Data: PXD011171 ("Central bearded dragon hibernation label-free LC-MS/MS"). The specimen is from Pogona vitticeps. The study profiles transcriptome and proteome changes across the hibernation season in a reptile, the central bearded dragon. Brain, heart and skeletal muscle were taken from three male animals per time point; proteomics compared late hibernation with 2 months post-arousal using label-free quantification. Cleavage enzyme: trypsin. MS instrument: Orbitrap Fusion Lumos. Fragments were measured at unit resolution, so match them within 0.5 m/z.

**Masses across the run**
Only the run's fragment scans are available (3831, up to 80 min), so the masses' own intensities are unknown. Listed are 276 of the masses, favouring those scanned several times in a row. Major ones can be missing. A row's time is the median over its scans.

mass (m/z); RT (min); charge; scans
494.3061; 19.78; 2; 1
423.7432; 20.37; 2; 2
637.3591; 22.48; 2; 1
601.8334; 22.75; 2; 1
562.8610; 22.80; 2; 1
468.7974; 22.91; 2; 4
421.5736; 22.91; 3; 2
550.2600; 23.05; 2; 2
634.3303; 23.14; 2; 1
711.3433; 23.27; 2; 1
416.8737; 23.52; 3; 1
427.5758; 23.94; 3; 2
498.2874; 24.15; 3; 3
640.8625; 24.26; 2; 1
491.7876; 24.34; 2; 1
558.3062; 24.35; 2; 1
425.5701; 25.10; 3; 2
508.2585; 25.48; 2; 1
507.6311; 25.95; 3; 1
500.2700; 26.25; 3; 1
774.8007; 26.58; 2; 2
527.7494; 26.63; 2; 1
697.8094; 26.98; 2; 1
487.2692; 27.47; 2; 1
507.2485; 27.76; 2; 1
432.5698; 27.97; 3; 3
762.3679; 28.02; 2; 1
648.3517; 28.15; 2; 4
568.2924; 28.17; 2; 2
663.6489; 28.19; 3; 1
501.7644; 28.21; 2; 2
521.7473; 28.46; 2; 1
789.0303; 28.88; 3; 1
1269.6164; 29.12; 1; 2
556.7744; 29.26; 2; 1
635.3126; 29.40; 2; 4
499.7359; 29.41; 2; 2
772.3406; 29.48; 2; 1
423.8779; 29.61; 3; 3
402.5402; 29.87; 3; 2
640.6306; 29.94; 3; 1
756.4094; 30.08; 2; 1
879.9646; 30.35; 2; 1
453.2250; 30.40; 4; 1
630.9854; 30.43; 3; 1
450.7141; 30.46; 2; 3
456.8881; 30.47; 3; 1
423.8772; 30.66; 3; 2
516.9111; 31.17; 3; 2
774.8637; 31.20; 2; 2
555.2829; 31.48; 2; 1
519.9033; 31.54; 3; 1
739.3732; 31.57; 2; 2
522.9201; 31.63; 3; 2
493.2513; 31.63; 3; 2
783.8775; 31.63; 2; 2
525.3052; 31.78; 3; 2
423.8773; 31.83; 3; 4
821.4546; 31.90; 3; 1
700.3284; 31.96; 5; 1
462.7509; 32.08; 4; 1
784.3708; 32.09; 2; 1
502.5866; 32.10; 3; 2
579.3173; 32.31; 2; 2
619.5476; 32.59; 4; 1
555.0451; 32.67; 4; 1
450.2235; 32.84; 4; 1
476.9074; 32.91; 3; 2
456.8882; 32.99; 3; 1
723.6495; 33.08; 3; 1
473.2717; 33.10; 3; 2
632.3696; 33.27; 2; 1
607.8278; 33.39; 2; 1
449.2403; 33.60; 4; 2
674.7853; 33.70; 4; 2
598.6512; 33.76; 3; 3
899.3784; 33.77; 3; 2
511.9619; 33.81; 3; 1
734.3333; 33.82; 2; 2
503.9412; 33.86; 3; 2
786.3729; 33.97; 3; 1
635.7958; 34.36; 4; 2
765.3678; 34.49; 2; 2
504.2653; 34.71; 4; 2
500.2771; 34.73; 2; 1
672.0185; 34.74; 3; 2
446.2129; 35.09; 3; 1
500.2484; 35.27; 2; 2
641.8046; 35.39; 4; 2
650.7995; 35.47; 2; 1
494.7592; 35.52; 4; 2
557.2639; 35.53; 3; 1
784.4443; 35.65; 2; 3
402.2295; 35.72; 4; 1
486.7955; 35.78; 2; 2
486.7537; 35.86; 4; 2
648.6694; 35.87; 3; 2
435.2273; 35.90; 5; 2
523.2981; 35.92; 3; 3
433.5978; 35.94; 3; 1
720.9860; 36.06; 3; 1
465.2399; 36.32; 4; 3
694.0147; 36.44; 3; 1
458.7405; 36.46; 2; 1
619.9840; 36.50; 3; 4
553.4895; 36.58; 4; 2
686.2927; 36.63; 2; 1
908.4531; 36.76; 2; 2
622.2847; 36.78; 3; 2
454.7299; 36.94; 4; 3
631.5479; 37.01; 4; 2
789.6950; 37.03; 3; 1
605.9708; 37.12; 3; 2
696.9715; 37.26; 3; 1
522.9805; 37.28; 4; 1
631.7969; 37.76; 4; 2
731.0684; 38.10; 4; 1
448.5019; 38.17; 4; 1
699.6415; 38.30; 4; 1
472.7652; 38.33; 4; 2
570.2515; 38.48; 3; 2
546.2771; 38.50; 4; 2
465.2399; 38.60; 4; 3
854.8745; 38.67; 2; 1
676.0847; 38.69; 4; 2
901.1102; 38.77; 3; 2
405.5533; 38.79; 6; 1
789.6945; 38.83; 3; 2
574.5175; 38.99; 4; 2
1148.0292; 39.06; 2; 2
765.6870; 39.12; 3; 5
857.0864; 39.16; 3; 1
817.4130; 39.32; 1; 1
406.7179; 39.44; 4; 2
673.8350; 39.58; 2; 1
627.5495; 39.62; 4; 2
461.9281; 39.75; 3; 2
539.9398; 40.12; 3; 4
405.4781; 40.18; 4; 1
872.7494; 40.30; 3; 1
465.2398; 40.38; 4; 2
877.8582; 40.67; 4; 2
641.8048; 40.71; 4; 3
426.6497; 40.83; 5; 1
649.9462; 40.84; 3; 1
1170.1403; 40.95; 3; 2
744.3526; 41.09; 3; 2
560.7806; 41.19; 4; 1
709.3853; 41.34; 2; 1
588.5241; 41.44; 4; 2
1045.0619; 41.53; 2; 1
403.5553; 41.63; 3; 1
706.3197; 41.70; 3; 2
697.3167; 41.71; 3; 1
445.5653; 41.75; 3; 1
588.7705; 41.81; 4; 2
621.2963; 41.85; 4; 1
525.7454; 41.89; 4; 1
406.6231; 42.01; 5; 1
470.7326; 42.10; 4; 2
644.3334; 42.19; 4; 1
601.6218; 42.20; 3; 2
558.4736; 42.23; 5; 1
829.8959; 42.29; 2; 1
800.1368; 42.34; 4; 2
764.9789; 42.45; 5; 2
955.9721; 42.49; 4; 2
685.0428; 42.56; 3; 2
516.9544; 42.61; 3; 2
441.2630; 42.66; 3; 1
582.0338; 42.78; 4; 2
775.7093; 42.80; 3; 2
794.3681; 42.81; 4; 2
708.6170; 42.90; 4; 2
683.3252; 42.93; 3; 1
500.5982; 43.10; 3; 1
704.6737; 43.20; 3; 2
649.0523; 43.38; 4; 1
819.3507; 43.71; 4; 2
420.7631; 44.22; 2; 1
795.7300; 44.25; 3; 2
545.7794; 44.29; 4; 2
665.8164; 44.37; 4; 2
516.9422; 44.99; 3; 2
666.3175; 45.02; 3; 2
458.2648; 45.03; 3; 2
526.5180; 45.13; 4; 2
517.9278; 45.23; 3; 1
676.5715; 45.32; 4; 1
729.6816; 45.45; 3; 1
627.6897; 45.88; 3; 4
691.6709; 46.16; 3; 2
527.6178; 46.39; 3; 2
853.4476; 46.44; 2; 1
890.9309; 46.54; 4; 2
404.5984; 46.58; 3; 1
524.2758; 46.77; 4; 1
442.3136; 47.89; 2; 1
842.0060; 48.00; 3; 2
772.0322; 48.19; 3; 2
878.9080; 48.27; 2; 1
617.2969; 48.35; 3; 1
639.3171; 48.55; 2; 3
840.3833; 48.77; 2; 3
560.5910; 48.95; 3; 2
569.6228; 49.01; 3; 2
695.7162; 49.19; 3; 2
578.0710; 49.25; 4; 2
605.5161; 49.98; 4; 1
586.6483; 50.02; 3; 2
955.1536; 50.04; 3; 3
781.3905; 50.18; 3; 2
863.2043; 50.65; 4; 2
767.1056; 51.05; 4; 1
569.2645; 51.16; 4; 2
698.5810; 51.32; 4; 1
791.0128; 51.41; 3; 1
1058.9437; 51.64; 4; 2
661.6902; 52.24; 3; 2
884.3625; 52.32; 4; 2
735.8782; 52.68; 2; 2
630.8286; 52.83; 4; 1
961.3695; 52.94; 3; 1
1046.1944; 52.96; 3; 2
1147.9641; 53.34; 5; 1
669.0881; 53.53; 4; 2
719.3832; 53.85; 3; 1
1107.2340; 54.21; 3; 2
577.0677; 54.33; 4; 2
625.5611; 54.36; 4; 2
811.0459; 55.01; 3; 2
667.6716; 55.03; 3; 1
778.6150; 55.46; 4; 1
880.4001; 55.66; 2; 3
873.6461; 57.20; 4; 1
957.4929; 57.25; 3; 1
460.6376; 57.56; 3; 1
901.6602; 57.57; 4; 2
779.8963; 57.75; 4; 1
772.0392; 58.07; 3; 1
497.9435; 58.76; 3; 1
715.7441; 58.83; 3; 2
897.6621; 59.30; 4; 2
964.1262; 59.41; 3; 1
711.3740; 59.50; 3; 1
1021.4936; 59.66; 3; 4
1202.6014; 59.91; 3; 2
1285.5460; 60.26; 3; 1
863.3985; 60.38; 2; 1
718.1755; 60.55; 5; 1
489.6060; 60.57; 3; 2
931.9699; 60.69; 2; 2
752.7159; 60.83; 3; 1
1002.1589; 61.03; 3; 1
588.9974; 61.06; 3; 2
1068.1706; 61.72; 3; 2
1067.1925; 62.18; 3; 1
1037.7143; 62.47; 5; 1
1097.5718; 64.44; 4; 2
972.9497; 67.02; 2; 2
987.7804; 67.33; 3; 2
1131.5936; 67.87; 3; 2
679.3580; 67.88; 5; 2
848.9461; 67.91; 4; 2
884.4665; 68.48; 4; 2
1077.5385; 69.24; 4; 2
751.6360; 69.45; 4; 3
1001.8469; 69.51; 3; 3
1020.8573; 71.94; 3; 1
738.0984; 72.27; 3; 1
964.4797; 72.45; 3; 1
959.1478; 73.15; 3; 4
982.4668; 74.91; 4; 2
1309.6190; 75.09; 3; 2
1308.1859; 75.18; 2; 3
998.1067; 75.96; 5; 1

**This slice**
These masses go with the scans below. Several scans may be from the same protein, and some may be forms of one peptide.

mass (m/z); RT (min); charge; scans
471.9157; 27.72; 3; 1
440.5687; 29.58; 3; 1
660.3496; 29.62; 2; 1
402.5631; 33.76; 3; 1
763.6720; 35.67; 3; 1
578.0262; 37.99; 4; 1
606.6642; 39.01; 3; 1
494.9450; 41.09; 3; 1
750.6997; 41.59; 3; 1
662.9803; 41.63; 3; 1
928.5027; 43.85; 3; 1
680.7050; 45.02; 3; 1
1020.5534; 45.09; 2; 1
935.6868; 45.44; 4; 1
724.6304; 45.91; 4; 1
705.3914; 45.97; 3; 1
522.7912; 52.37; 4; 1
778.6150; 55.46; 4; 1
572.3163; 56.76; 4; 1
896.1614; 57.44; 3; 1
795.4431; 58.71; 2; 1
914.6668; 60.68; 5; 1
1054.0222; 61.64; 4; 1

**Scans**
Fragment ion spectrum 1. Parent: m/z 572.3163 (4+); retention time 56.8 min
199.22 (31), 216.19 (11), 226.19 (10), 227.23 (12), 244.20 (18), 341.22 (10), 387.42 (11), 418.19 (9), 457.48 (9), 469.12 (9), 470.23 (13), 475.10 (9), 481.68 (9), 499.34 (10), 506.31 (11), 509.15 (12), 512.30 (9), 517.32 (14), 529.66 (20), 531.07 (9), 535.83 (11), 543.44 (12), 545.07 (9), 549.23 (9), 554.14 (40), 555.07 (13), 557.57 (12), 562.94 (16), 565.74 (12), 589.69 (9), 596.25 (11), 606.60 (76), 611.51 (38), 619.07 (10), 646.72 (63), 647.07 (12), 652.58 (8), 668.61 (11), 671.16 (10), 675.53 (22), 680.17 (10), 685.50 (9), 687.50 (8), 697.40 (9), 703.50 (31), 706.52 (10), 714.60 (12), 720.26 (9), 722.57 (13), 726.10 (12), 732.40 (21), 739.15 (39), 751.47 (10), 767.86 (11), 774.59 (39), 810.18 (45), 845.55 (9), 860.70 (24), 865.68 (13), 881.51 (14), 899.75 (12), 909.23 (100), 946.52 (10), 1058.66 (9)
Putative peptide: IINEPTAAAIAYGLDKKVGGER (near certain)
Annotation:
ion	m/z
a2	199.22
b2	227.23
b3	341.22
y7^2	387.42
y4	418.19
b4	470.23
y5	517.32
b5-H2O	549.23
y18^3	606.60
y11^2	611.51
y12^2	646.72
y13^2	703.50
y14^2	739.15
y15^2	774.59
y16^2	810.18
y17^2	860.70
b9	881.51
y18^2	909.23
y10	1058.66

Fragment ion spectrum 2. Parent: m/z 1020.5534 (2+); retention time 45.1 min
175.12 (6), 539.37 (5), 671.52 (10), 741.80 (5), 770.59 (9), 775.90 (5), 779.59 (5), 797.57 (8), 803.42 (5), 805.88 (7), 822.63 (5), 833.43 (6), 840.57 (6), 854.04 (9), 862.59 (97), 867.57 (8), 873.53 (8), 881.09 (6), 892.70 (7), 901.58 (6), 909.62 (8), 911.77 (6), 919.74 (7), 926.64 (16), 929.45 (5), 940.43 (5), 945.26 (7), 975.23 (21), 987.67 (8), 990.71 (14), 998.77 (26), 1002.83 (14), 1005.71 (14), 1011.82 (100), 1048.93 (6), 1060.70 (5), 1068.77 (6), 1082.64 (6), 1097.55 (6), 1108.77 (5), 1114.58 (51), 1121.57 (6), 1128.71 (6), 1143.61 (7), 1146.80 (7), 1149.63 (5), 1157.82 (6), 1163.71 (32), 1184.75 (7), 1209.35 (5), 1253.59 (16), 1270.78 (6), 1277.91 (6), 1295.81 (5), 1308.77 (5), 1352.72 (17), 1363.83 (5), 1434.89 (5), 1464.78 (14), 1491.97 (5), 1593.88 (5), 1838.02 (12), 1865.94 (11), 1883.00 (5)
Putative peptide: GGSDLKIVRPGSPAGVTC(+57.02)IR (near certain)
Annotation:
ion	m/z
y1	175.12
b7	671.52
b8	770.59
y16^2	862.59
y8	873.53
b9-NH3	909.62
b9	926.64
b10-H2O	1005.71
prec-H2O^2	1011.82
y11-NH3	1097.55
y11	1114.58
b12-H2O	1149.63
y12-NH3	1253.59
y12	1270.78
y13-NH3	1352.72
y14-H2O	1464.78
b16	1491.97
y15-NH3	1593.88
a19	1838.02
b19	1865.94

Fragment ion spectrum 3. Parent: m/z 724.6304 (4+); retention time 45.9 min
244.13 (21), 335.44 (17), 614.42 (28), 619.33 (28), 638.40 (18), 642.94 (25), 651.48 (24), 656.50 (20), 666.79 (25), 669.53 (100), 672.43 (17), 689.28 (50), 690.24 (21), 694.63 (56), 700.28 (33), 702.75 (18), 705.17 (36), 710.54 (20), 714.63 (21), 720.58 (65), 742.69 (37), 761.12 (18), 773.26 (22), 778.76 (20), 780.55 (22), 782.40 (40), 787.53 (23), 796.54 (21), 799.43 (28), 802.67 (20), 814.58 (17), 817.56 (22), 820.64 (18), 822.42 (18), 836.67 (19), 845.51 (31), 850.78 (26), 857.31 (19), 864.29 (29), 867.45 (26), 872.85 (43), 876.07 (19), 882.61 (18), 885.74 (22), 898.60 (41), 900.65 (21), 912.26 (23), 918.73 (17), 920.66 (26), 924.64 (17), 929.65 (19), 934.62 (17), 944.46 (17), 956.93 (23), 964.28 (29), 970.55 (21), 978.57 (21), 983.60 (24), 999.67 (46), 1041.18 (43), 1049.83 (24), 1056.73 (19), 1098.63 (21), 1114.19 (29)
Putative peptide: AAHFTRDLADEGKAIQDSATQPTVKPK (near certain)
Annotation:
ion	m/z
y2	244.13
y6^2	335.44
b11^2 or b17^3	614.42
b12^2	642.94
y6-H2O	651.48
y6	669.53
prec-H2O^4	720.58
y14^2 or b14^2	742.69
y7-NH3	780.55
b7-NH3	782.40
b7	799.43
y24^3	872.85
y8	898.60
y25^3	918.73
b17^2	920.66
y18^2	956.93
b18^2	964.28
b9	983.60
b19^2	999.67
b20-H2O^2	1041.18
y10	1056.73
b10	1098.63
b21^2	1114.19

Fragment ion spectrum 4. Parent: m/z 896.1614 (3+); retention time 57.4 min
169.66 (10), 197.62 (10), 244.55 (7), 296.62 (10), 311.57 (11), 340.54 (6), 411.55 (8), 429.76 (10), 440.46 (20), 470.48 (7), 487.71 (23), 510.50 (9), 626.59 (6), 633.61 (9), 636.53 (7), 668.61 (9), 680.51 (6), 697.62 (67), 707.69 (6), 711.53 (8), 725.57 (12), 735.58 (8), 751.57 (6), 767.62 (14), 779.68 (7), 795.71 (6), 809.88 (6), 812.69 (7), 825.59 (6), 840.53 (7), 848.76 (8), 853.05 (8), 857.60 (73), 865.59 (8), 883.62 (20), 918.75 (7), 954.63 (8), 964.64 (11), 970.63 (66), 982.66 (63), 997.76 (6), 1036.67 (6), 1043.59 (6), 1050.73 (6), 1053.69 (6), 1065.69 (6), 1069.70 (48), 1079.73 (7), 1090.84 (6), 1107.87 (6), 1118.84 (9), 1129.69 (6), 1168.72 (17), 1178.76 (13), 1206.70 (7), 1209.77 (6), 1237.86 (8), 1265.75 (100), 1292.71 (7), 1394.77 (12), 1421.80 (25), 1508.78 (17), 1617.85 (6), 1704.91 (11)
Putative peptide: SKPELAVSAVPVNEPVVIC(+57.02)PLPQSR (near certain)
Annotation:
ion	m/z
y4-NH3	470.48
b6	626.59
y11^2	633.61
y6-NH3	680.51
y6	697.62
b14^2	711.53
b7	725.57
b16^2	809.88
b8	812.69
y7-NH3	840.53
y15^2	853.05
y7	857.60
b9-H2O	865.59
b9	883.62
a10	954.63
b10-H2O	964.64
y8	970.63
b10	982.66
y9	1069.70
b11	1079.73
y10	1168.72
b12	1178.76
y11	1265.75
b13	1292.71
y12	1394.77
b14	1421.80
y13	1508.78
b16	1617.85
y15	1704.91

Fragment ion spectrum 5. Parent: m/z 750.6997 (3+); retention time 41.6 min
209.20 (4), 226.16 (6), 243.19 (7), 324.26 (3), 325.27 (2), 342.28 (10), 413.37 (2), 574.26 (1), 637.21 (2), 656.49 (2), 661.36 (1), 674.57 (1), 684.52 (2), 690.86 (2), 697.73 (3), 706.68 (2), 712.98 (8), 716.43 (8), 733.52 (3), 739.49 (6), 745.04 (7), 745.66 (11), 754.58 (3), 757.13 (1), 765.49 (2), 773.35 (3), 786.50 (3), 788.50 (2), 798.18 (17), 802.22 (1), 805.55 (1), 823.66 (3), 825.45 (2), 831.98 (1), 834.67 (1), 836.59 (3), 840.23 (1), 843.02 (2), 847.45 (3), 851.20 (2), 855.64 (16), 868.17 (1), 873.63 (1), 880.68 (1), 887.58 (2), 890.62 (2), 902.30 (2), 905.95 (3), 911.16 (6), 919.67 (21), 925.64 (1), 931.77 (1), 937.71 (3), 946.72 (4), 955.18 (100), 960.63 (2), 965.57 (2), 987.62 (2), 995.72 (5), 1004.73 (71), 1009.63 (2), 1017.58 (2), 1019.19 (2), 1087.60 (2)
Putative peptide: NKVAQDSNAAFSNLSENRER (near certain)
Annotation:
ion	m/z
b2-NH3	226.16
b2	243.19
b3-H2O	324.26
b3	342.28
b4	413.37
y19^3	712.98
y13-H2O^2	745.66
y13^2	754.58
y6-NH3	773.35
y14^2	798.18
y15^2	855.64
y16^2	919.67
y17^2	955.18
y18^2	1004.73

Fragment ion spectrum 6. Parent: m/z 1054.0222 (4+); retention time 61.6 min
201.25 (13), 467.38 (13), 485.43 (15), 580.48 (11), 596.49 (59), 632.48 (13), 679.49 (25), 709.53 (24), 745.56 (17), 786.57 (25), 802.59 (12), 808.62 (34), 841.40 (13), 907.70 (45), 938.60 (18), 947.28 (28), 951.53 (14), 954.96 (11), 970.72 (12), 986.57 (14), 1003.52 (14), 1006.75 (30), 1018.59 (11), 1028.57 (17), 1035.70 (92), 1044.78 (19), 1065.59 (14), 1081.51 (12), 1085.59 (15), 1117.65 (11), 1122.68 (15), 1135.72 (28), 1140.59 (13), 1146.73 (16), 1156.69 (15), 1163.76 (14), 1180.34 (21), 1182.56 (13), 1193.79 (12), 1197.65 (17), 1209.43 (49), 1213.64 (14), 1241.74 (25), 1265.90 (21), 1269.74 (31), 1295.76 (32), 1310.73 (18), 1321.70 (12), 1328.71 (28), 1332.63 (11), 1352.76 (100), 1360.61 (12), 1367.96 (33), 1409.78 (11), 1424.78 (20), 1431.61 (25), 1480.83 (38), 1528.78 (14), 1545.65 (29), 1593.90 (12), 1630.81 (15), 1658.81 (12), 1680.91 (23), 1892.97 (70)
Putative peptide: AFNYVDDRESYANIQMQLTQSNSINFQPPIQDKPLK (very likely)
Annotation:
ion	m/z
y4-H2O	467.38
y4	485.43
y7	841.40
y8	938.60
y9-NH3	1018.59
y9	1035.70
y10-NH3	1146.73
y10	1163.76
b10	1197.65
y11	1310.73
y34^3 or a11	1332.63
b11	1360.61
y12	1424.78
b12	1431.61
b13	1545.65
a14	1630.81
b14	1658.81

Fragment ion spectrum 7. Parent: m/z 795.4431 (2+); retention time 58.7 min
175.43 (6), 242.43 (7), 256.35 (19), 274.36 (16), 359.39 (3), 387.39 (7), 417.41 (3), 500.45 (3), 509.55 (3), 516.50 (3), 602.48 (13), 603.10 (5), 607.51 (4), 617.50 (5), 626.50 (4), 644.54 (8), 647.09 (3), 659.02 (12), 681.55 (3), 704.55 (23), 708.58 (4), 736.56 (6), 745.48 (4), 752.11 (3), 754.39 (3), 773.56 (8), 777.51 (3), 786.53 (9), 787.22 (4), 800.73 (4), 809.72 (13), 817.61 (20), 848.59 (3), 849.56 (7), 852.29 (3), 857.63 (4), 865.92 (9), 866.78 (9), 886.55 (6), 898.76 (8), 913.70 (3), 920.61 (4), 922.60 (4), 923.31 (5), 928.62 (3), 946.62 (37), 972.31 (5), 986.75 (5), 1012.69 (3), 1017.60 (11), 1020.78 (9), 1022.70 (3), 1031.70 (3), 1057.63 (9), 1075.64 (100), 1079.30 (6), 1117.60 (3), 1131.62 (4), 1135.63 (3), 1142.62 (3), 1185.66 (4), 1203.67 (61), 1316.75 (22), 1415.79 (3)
Putative peptide: SSVLKEEISTVLER (near certain)
Annotation:
ion	m/z
b3-H2O	256.35
b3	274.36
a4	359.39
b4	387.39
y3	417.41
y4	516.50
y10^2	602.48
y5	617.50
b6-H2O	626.50
b6	644.54
y11^2	659.02
y6	704.55
y13^2	752.11
b7	773.56
prec-H2O^2	786.53
y7-NH3	800.73
y7	817.61
b8	886.55
y8-H2O	928.62
y8	946.62
b10-NH3 or y9-H2O	1057.63
y9	1075.64
y10-H2O	1185.66
y10	1203.67
y11	1316.75

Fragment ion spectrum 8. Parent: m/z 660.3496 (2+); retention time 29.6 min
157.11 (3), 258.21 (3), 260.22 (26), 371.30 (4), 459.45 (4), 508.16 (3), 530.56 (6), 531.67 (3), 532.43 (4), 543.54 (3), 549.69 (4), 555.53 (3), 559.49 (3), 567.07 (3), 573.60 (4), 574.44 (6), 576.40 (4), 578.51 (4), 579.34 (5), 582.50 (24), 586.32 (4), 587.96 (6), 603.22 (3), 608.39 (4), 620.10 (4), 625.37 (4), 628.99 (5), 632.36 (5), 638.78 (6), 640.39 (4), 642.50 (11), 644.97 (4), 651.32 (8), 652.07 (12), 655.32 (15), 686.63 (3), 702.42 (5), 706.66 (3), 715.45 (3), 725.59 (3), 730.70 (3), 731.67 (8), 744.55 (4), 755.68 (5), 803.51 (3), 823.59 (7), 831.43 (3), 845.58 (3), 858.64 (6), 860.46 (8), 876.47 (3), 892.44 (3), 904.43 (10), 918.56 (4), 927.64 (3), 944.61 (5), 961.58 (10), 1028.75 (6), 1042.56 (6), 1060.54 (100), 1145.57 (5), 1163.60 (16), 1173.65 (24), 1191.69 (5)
Putative peptide: GVTTTQRGGSDLK (near certain)
Annotation:
ion	m/z
b2	157.11
b3	258.21
y2	260.22
y6	576.40
y11^2	582.50
y7-NH3	715.45
b7	744.55
y8	860.46
y9	961.58
b11-H2O	1042.56
b11	1060.54
y11	1163.60
b12	1173.65

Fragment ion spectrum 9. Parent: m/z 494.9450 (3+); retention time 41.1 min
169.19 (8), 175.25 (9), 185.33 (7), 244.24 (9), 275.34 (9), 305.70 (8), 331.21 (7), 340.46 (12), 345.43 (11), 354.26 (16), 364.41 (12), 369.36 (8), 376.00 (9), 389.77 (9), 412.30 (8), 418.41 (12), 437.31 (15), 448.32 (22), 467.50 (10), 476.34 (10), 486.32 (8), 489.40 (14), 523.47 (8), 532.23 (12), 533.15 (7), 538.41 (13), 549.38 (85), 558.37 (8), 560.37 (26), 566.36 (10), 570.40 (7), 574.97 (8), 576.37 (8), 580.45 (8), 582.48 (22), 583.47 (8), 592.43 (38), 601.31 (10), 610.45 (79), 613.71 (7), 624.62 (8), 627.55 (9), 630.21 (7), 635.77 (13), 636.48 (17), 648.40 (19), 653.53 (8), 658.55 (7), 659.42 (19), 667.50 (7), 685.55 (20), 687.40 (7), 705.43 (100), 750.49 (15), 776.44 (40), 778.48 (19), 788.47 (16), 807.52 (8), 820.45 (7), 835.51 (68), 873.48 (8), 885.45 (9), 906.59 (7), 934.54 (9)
Relative to scan 2, the neutral mass is about 557.28 Da lighter. Recurring here: that scan's y1 and y8. Moved by the same mass: that scan's b9 to 369.36 (b3 here), b16 to 934.54 (b10 here).
Putative peptide: IVRPGSPAGVTC(+57.02)IR (near certain)
Annotation:
ion	m/z
y1	175.25
y4^2	275.34
b6^2	305.70
b7-H2O^2	345.43
b7^2	354.26
b3	369.36
b8^2	389.77
b9^2	418.41
y8^2	437.31
y3	448.32
b5	523.47
y4	549.38
b6-H2O	592.43
b6	610.45
y12^2	635.77
y5	648.40
y13^2	685.55
y6-H2O	687.40
y6	705.43
y7	776.44
b8	778.48
b9	835.51
y8	873.48
b10	934.54

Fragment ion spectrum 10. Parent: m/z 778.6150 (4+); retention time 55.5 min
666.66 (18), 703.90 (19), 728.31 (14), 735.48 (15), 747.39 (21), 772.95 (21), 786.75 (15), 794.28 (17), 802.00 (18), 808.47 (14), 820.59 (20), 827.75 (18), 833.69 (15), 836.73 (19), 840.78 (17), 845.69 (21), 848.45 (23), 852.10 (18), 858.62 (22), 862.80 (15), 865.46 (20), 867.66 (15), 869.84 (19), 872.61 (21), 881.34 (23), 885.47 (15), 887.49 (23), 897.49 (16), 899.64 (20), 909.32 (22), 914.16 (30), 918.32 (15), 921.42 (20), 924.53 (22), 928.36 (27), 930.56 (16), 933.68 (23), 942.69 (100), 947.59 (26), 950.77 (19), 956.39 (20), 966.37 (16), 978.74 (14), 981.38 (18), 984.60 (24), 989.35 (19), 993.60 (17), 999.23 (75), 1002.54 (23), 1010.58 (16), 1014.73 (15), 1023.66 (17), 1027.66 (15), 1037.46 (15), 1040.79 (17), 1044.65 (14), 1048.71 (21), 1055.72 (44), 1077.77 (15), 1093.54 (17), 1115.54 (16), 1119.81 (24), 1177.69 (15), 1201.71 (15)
Putative peptide: TGYESGDYEILGEGFGMKETPQQKYQR (near certain)
Annotation:
ion	m/z
y15^2	914.16
y16^2	942.69
y7	947.59
y17^2	999.23
b9	1002.54
y8	1048.71
y18^2	1055.72
b10	1115.54
y9	1177.69
y20^2	1201.71

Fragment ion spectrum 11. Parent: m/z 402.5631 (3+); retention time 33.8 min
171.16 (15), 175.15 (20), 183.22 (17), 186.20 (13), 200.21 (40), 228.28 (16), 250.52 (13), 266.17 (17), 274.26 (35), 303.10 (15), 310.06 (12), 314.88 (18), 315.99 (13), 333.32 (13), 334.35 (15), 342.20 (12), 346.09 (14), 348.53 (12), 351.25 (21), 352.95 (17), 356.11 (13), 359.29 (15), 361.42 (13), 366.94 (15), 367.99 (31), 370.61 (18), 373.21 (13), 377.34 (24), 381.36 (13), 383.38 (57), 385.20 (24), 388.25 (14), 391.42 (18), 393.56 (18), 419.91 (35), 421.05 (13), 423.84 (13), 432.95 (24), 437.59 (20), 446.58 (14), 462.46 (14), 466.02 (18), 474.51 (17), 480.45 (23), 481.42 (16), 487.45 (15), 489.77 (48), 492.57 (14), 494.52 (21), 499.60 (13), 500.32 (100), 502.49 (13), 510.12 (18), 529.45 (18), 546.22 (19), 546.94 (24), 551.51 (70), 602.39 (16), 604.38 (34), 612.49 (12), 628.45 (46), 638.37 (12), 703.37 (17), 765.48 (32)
Putative peptide: NLNVHKPEVR (near certain)
Annotation:
ion	m/z
y1	175.15
a2	200.21
y2	274.26
y5^2	314.88
b3	342.20
y6^2	383.38
y7^2	432.95
y8^2	489.77
y4	500.32
y5	628.45
y6	765.48

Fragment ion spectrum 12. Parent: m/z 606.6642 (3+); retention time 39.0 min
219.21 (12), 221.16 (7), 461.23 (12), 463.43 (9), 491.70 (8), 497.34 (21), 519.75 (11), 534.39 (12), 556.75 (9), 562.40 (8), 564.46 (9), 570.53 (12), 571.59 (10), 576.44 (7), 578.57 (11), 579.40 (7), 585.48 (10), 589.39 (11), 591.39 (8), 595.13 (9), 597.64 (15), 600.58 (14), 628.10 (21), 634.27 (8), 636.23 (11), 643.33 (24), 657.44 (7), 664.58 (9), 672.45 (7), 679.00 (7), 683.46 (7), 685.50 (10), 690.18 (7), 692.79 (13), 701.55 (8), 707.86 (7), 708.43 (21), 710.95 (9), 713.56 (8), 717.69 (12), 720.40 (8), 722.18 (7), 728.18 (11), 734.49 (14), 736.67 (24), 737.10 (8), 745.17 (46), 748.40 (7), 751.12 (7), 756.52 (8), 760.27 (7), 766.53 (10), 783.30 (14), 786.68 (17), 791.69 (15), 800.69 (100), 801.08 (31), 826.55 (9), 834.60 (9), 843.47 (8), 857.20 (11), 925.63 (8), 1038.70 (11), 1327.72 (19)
Putative peptide: SGKPSKKIVITDC(+57.02)GQLS (near certain)
Annotation:
ion	m/z
y2	219.21
b9^2	463.43
b10^2	519.75
y5	564.46
b11^2	570.53
b6	585.48
b12^2	628.10
y12-H2O^2	672.45
a7	685.50
b13^2	707.86
b7	713.56
b14^2	736.67
b15^2	800.69
b8	826.55
b16^2 or y16-H2O^2	857.20
b9	925.63
b10	1038.70

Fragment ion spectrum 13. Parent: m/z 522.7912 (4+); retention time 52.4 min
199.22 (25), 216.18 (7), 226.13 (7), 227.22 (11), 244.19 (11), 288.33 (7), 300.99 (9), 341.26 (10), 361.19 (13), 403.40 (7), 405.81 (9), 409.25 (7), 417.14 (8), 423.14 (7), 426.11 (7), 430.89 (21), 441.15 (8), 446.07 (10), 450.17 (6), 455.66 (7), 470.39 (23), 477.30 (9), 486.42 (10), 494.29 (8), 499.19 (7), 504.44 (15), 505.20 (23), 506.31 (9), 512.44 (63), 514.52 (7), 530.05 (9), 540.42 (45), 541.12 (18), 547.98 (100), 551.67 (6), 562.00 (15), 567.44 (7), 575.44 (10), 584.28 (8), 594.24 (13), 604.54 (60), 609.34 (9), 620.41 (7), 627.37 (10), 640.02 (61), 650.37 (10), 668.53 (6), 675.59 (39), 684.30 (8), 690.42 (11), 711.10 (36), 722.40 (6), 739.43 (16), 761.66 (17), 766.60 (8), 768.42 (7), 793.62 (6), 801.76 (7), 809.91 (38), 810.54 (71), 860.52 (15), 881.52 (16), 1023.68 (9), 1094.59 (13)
Putative peptide: IINEPTAAAIAYGLDKKGSR (near certain)
Annotation:
ion	m/z
a2	199.22
b2	227.22
y2-H2O	244.19
y5^2	288.33
b3	341.26
b8^2	405.81
y8^2	430.89
b4	470.39
y9^2	512.44
y16^3	540.42
y10^2	547.98
b5	567.44
y5	575.44
y11^2	604.54
y12^2	640.02
b6-H2O	650.37
b6	668.53
y13^2	675.59
y6	690.42
y14^2	711.10
b7-NH3	722.40
b7	739.43
y15^2	761.66
y16^2	809.91
y8	860.52
b9	881.52
y9	1023.68
y10	1094.59

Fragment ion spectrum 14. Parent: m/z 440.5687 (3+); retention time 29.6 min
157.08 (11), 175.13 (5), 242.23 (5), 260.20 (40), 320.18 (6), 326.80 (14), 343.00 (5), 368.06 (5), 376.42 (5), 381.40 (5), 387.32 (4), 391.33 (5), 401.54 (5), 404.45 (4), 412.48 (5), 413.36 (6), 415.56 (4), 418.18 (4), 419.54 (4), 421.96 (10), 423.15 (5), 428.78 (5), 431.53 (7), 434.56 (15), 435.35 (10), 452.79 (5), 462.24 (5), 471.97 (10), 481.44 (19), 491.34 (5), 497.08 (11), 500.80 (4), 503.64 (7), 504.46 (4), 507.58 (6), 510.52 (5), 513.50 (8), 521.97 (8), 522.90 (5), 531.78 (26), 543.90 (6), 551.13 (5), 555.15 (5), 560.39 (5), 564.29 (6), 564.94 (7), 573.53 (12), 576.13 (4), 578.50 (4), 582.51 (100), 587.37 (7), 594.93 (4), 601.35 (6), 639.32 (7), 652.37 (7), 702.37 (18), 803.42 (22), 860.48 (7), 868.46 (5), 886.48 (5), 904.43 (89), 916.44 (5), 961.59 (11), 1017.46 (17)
The same neutral mass as scan 8, at another charge and at about the same time. The peaks in common include that scan's b2, y2, y8, y9 and y11^2.
Putative peptide: GVTTTQRGGSDLK (near certain)
Annotation:
ion	m/z
b2	157.08
y2-H2O	242.23
y2	260.20
y8-H2O^2 or y12^3	421.96
prec-H2O^3	434.56
y4	462.24
y9^2	481.44
y10^2	531.78
y11-H2O^2	573.53
y11^2	582.51
b12^2	587.37
y8	860.48
y9	961.59

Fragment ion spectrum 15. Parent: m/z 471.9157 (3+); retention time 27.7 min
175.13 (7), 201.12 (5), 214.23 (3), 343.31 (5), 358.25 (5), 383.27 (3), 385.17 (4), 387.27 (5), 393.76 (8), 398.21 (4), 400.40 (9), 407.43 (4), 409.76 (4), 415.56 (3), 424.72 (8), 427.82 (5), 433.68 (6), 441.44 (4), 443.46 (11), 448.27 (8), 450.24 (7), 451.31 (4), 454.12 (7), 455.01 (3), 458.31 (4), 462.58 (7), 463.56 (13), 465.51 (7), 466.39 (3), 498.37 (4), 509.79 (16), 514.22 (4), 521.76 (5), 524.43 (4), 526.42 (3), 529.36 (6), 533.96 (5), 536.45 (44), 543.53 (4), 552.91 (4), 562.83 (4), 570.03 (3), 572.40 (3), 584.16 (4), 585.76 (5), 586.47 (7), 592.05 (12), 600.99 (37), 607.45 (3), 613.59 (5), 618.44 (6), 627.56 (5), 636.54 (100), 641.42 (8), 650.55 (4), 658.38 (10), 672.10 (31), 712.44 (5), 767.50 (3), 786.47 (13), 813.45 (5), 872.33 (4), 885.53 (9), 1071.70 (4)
Putative peptide: AAAEGEVKEEPKR (near certain)
Annotation:
ion	m/z
y1	175.13
b3	214.23
b4	343.31
y6^2	393.76
y3	400.40
y11^3	424.72
y7^2 or b9^2	443.46
y12^3	448.27
y9^2	536.45
y10-H2O^2	592.05
y10^2	600.99
y11^2	636.54
y5-NH3	641.42
y5	658.38
y12^2	672.10
y6	786.47
y7 or b9	885.53
y9	1071.70

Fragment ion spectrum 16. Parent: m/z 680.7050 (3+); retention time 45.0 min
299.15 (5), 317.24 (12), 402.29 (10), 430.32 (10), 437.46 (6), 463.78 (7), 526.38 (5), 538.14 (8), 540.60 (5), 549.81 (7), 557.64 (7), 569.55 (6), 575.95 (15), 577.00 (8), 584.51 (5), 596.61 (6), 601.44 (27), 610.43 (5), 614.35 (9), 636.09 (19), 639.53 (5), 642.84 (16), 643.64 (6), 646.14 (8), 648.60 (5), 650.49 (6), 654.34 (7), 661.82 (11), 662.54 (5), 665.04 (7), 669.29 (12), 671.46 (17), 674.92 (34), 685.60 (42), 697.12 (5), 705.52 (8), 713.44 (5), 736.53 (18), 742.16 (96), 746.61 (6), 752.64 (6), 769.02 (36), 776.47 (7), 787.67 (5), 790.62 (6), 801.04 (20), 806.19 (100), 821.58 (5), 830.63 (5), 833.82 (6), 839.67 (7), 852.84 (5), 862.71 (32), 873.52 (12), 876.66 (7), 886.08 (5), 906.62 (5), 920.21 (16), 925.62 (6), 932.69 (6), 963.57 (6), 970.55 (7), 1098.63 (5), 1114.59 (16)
Same neutral mass as scan 2, at another charge and at about the same time. Shared peaks include that scan's b7, y8, y11 and y16^2.
Putative peptide: GGSDLKIVRPGSPAGVTC(+57.02)IR (near certain)
Annotation:
ion	m/z
b4-H2O	299.15
b4	317.24
a5	402.29
b5	430.32
b12^2	584.51
y12^2	636.09
y18^3	642.84
y19^3	661.82
b7	671.46
prec-H2O^3	674.92
y13^2	685.60
b15^2	697.12
y6	705.52
y14^2	742.16
b16^2	746.61
y7	776.47
y15^2	806.19
y16^2	862.71
y8	873.52
y17^2	920.21
y18^2	963.57
y11	1114.59

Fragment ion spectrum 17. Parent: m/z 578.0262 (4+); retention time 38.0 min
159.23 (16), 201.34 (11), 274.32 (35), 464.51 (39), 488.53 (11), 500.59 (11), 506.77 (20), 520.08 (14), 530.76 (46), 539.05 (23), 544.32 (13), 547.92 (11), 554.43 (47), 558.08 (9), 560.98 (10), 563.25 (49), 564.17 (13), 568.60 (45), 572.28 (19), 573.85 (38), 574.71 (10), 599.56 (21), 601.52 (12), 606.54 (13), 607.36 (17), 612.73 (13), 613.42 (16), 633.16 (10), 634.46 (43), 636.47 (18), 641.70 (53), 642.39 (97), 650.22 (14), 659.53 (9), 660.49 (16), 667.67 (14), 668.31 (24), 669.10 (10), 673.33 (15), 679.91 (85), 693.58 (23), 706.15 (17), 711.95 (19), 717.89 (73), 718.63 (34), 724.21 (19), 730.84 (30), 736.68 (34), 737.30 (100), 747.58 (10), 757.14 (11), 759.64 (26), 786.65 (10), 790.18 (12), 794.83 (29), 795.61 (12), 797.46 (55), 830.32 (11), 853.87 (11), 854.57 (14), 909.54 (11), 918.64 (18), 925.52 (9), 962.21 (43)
Putative peptide: TGDLSEEDKHSNAKYAVSMAR (near certain)
Annotation:
ion	m/z
b2	159.23
b3	274.32
y4	464.51
b9^2 or y13^3	488.53
y5	563.25
y5 iso1	564.17
prec-H2O^4	573.85
y11^2	599.56
y6	634.46
y17^3	641.70
y12^2	668.31
y19^3	717.89
b14^2	757.14
y7	797.46
y16^2	918.64
y8	925.52
y17^2	962.21

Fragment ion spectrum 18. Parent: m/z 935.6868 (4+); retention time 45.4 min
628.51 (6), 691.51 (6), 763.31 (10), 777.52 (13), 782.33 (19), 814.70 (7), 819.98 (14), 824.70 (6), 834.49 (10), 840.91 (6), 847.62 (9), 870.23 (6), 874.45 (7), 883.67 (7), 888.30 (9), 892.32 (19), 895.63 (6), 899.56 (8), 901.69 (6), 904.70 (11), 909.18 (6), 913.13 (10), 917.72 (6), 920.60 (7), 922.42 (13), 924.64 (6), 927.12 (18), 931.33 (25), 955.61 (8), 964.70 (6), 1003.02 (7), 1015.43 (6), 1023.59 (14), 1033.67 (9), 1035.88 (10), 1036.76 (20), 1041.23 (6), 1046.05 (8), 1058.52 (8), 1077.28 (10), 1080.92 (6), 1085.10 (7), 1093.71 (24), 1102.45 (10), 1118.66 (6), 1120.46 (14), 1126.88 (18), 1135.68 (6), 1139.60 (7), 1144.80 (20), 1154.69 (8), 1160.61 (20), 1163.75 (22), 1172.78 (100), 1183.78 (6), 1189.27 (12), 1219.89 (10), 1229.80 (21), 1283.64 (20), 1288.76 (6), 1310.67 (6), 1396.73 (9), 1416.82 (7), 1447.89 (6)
Putative peptide: SSSTGGEKLGESYIGTDC(+57.02)EDIHQKHTSGAQSGIFR (near certain)
Annotation:
ion	m/z
y20^3	763.31
y14^2	777.52
y21^3	782.33
y22^3	819.98
b9	847.62
y9	922.42
prec-H2O^4	931.33
b11-H2O	1015.43
y10	1023.59
b11	1033.67
y18^2	1035.88
y19^2	1093.71
b12	1120.46
y31^3	1126.88
y11	1160.61
y21-H2O^2	1163.75
y21^2	1172.78
y33^3 or b34^3	1189.27
b13	1283.64
y12	1288.76
y23^2	1310.67
b14	1396.73
y13	1416.82

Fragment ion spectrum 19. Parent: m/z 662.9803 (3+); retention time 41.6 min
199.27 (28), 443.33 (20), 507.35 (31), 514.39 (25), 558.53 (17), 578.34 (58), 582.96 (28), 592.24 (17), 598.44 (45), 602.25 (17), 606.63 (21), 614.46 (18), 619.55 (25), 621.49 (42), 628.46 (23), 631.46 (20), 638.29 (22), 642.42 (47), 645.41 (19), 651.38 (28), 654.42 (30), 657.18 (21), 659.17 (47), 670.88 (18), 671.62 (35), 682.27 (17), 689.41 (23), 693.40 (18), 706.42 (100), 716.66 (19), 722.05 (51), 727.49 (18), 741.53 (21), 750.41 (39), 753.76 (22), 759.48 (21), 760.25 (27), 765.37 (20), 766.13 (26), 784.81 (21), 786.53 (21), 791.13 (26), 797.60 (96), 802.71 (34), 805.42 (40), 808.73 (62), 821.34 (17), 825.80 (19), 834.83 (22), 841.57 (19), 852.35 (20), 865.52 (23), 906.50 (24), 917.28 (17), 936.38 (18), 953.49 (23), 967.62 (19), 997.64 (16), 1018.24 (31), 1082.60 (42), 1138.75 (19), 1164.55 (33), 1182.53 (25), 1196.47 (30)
Putative peptide: MEKYVVDSETVQANM(+15.99)AR (near certain)
Annotation:
ion	m/z
y4	507.35
y5	578.34
b10-H2O^2	582.96
y11^2 or y16^3	619.55
b5	651.38
prec-H2O^3	657.18
y6-NH3	689.41
y6	706.42
b6	750.41
y7	805.42
b7	865.52
y8	906.50
b10-H2O	1164.55
b10	1182.53

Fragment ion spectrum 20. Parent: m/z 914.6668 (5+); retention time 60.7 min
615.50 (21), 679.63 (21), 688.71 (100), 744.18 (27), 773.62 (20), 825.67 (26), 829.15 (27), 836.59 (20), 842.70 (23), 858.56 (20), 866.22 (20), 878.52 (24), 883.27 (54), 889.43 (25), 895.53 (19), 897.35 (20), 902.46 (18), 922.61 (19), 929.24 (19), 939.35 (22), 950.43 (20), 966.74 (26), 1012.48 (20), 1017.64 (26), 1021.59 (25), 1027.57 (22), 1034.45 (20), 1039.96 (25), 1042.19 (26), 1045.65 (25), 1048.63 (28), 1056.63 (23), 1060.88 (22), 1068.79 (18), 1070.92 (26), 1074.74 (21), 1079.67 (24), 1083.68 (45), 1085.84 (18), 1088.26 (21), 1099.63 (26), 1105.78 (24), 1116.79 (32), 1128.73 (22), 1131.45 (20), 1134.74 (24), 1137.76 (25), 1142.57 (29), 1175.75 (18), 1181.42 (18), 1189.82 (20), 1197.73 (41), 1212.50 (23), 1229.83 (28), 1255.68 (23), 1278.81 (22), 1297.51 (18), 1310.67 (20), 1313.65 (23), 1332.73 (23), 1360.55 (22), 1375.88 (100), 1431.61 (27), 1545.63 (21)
Relative to scan 6, this peptide measures about 356.24 Da heavier. The peaks in common include that scan's b10, b11, b12 and b13.
Putative peptide: AFNYVDDRESYANIQM(+15.99)QLTQSNSINFQPPIQDKPLKVLK (very likely)
Annotation:
ion	m/z
y12^2	688.71
b13^2	773.62
y7	825.67
y15^2	883.27
y9	1068.79
y28^3	1070.92
y19^2	1083.68
b18^2	1088.26
b10	1197.73
y11	1278.81
b11	1360.55
y12	1375.88
b12	1431.61
b13	1545.63

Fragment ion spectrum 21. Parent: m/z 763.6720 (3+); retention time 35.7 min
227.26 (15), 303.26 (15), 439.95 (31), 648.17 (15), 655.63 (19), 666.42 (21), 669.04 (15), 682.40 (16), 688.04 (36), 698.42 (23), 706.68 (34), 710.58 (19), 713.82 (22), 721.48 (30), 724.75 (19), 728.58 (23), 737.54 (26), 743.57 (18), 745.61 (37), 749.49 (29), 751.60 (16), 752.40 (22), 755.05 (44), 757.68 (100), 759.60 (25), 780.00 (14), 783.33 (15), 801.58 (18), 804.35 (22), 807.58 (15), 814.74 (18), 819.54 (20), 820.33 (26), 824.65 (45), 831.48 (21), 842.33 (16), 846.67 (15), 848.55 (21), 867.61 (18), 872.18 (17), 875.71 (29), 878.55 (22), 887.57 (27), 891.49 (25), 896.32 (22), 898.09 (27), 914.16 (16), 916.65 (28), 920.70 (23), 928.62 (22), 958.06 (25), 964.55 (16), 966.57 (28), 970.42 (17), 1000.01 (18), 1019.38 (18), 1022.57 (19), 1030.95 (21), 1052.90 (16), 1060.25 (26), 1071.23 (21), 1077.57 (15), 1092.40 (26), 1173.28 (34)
Putative peptide: EVEGVQHDESGEDTPDYRAR (very likely)
Annotation:
ion	m/z
y7^2	439.95
y18^3	688.04
y12^2	698.42
b13^2	706.68
prec-H2O^3	757.68
y14^2	824.65
y7	878.55
y17^2	966.57
y18^2	1030.95

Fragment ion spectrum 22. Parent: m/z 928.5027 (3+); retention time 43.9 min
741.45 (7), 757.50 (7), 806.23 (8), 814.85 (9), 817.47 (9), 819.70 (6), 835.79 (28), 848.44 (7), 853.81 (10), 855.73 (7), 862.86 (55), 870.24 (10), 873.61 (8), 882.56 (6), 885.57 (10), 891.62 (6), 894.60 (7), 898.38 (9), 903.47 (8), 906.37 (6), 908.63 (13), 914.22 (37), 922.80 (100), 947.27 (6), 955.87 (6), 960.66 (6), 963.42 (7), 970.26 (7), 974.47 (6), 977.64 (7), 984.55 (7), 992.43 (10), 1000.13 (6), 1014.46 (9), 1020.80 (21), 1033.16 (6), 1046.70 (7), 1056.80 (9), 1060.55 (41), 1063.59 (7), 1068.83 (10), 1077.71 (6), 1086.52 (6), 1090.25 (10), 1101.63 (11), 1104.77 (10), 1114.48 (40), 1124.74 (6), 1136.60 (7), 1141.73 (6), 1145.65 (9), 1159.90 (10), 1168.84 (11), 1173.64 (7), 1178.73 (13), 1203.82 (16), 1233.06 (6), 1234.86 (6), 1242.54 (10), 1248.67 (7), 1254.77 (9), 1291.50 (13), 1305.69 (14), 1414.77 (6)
Against scan 16, the neutral mass is about 743.39 Da heavier. The peaks in common include that scan's y8, y11 and y16^2. Shifted by that mass, divided by the ion's charge: scan 16's b4 to 1060.55 (b11 here), b5 to 1173.64 (b12 here), b7 to 1414.77 (b14 here), b15^2 to 1068.83 (b22^2 here).
Putative peptide: GVTTTQRGGSDLKIVRPGSPAGVTC(+57.02)IR (near certain)
Annotation:
ion	m/z
b15^2	757.50
b16^2	835.79
y16^2	862.86
y8	873.61
prec-H2O^3	922.80
y9	960.66
y19^2	992.43
y20^2	1020.80
b11	1060.55
b22^2	1068.83
y11	1114.48
a12	1145.65
b24^2	1168.84
b12	1173.64
b25^2	1248.67
y24-H2O^2	1254.77
b14	1414.77

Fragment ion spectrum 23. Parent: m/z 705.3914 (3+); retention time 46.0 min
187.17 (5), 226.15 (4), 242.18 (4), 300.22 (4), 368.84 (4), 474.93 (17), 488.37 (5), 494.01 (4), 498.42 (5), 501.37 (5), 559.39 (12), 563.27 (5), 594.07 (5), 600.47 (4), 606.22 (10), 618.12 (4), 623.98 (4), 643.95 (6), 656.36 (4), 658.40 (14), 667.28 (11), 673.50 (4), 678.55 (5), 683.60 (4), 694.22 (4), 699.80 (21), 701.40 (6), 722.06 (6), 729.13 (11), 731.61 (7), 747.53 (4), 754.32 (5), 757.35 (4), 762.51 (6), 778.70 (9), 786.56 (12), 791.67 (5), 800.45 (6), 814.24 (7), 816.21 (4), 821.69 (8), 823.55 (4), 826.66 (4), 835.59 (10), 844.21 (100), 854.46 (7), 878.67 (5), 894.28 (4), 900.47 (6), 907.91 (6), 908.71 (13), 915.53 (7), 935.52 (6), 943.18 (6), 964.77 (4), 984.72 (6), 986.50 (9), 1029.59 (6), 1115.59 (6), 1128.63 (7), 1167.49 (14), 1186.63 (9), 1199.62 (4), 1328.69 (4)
Putative peptide: DALKPQFKAEAEKVAGANVK (near certain)
Annotation:
ion	m/z
b2	187.17
b3	300.22
y5	488.37
y10^2	494.01
y6	559.39
y12^2	594.07
b11^2	600.47
y7	658.40
y19^3	667.28
prec-H2O^3	699.80
b13^2	729.13
y14^2	731.61
b14^2	778.70
y8	786.56
b7	800.45
y16^2	844.21
y9	915.53
y18^2	964.77
b19^2	984.72
y10	986.50
y11	1115.59
b10	1128.63
y12	1186.63
b11	1199.62
b12	1328.69

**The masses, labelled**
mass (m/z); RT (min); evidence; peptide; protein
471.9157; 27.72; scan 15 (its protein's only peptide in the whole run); AAAEGEVKEEPKR; HMGN5 (rests on one peptide)
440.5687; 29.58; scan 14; GVTTTQRGGSDLK; FGA
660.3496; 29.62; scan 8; GVTTTQRGGSDLK; FGA
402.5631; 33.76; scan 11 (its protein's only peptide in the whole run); NLNVHKPEVR; METTL21C (rests on one peptide)
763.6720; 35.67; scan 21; EVEGVQHDESGEDTPDYRAR; FGA
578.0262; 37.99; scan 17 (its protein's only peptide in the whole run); TGDLSEEDKHSNAKYAVSMAR; PLS3 (rests on one peptide)
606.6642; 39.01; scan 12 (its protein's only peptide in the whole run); SGKPSKKIVITDC(+57.02)GQLS; PPIF (rests on one peptide)
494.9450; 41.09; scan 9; IVRPGSPAGVTC(+57.02)IR; FGA
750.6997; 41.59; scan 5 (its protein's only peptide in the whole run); NKVAQDSNAAFSNLSENRER; MYPN (rests on one peptide)
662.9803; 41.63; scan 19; MEKYVVDSETVQANM(+15.99)AR; SYNPO2
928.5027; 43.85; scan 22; GVTTTQRGGSDLKIVRPGSPAGVTC(+57.02)IR; FGA
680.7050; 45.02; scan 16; GGSDLKIVRPGSPAGVTC(+57.02)IR; FGA
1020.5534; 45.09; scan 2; GGSDLKIVRPGSPAGVTC(+57.02)IR; FGA
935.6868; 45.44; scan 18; SSSTGGEKLGESYIGTDC(+57.02)EDIHQKHTSGAQSGIFR; FGA
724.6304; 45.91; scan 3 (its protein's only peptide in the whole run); AAHFTRDLADEGKAIQDSATQPTVKPK; UBE2O (rests on one peptide)
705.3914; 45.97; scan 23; DALKPQFKAEAEKVAGANVK; ATP5F1E
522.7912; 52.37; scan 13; IINEPTAAAIAYGLDKKGSR; a variant or close relative of Heat shock cognate 71 kDa protein-like (A0A6J0VCT5)
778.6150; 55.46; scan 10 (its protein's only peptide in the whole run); TGYESGDYEILGEGFGMKETPQQKYQR; DCTN2 (rests on one peptide)
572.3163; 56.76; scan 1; IINEPTAAAIAYGLDKKVGGER; Heat shock cognate 71 kDa protein-like (A0A6J0VCT5)
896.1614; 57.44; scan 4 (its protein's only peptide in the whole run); SKPELAVSAVPVNEPVVIC(+57.02)PLPQSR; MRPL50 (rests on one peptide)
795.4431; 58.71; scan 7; SSVLKEEISTVLER; FGA
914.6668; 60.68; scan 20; AFNYVDDRESYANIQM(+15.99)QLTQSNSINFQPPIQDKPLKVLK; FGA
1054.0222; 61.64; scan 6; AFNYVDDRESYANIQMQLTQSNSINFQPPIQDKPLK; FGA

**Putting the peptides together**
- Scans 1 and 13: 2 peptides of Heat shock cognate 71 kDa protein-like (LOC110089618, A0A6J0VCT5) or of its close relatives.
- Scans 2, 6, 7, 8, 9, 14, 16, 18, 20, 21 and 22: 9 peptides of Fibrinogen alpha chain (FGA, A0A6J0SKZ0). These scans cover residues 116-129, 201-239, 304-330 and 484-538 of its 755 residues.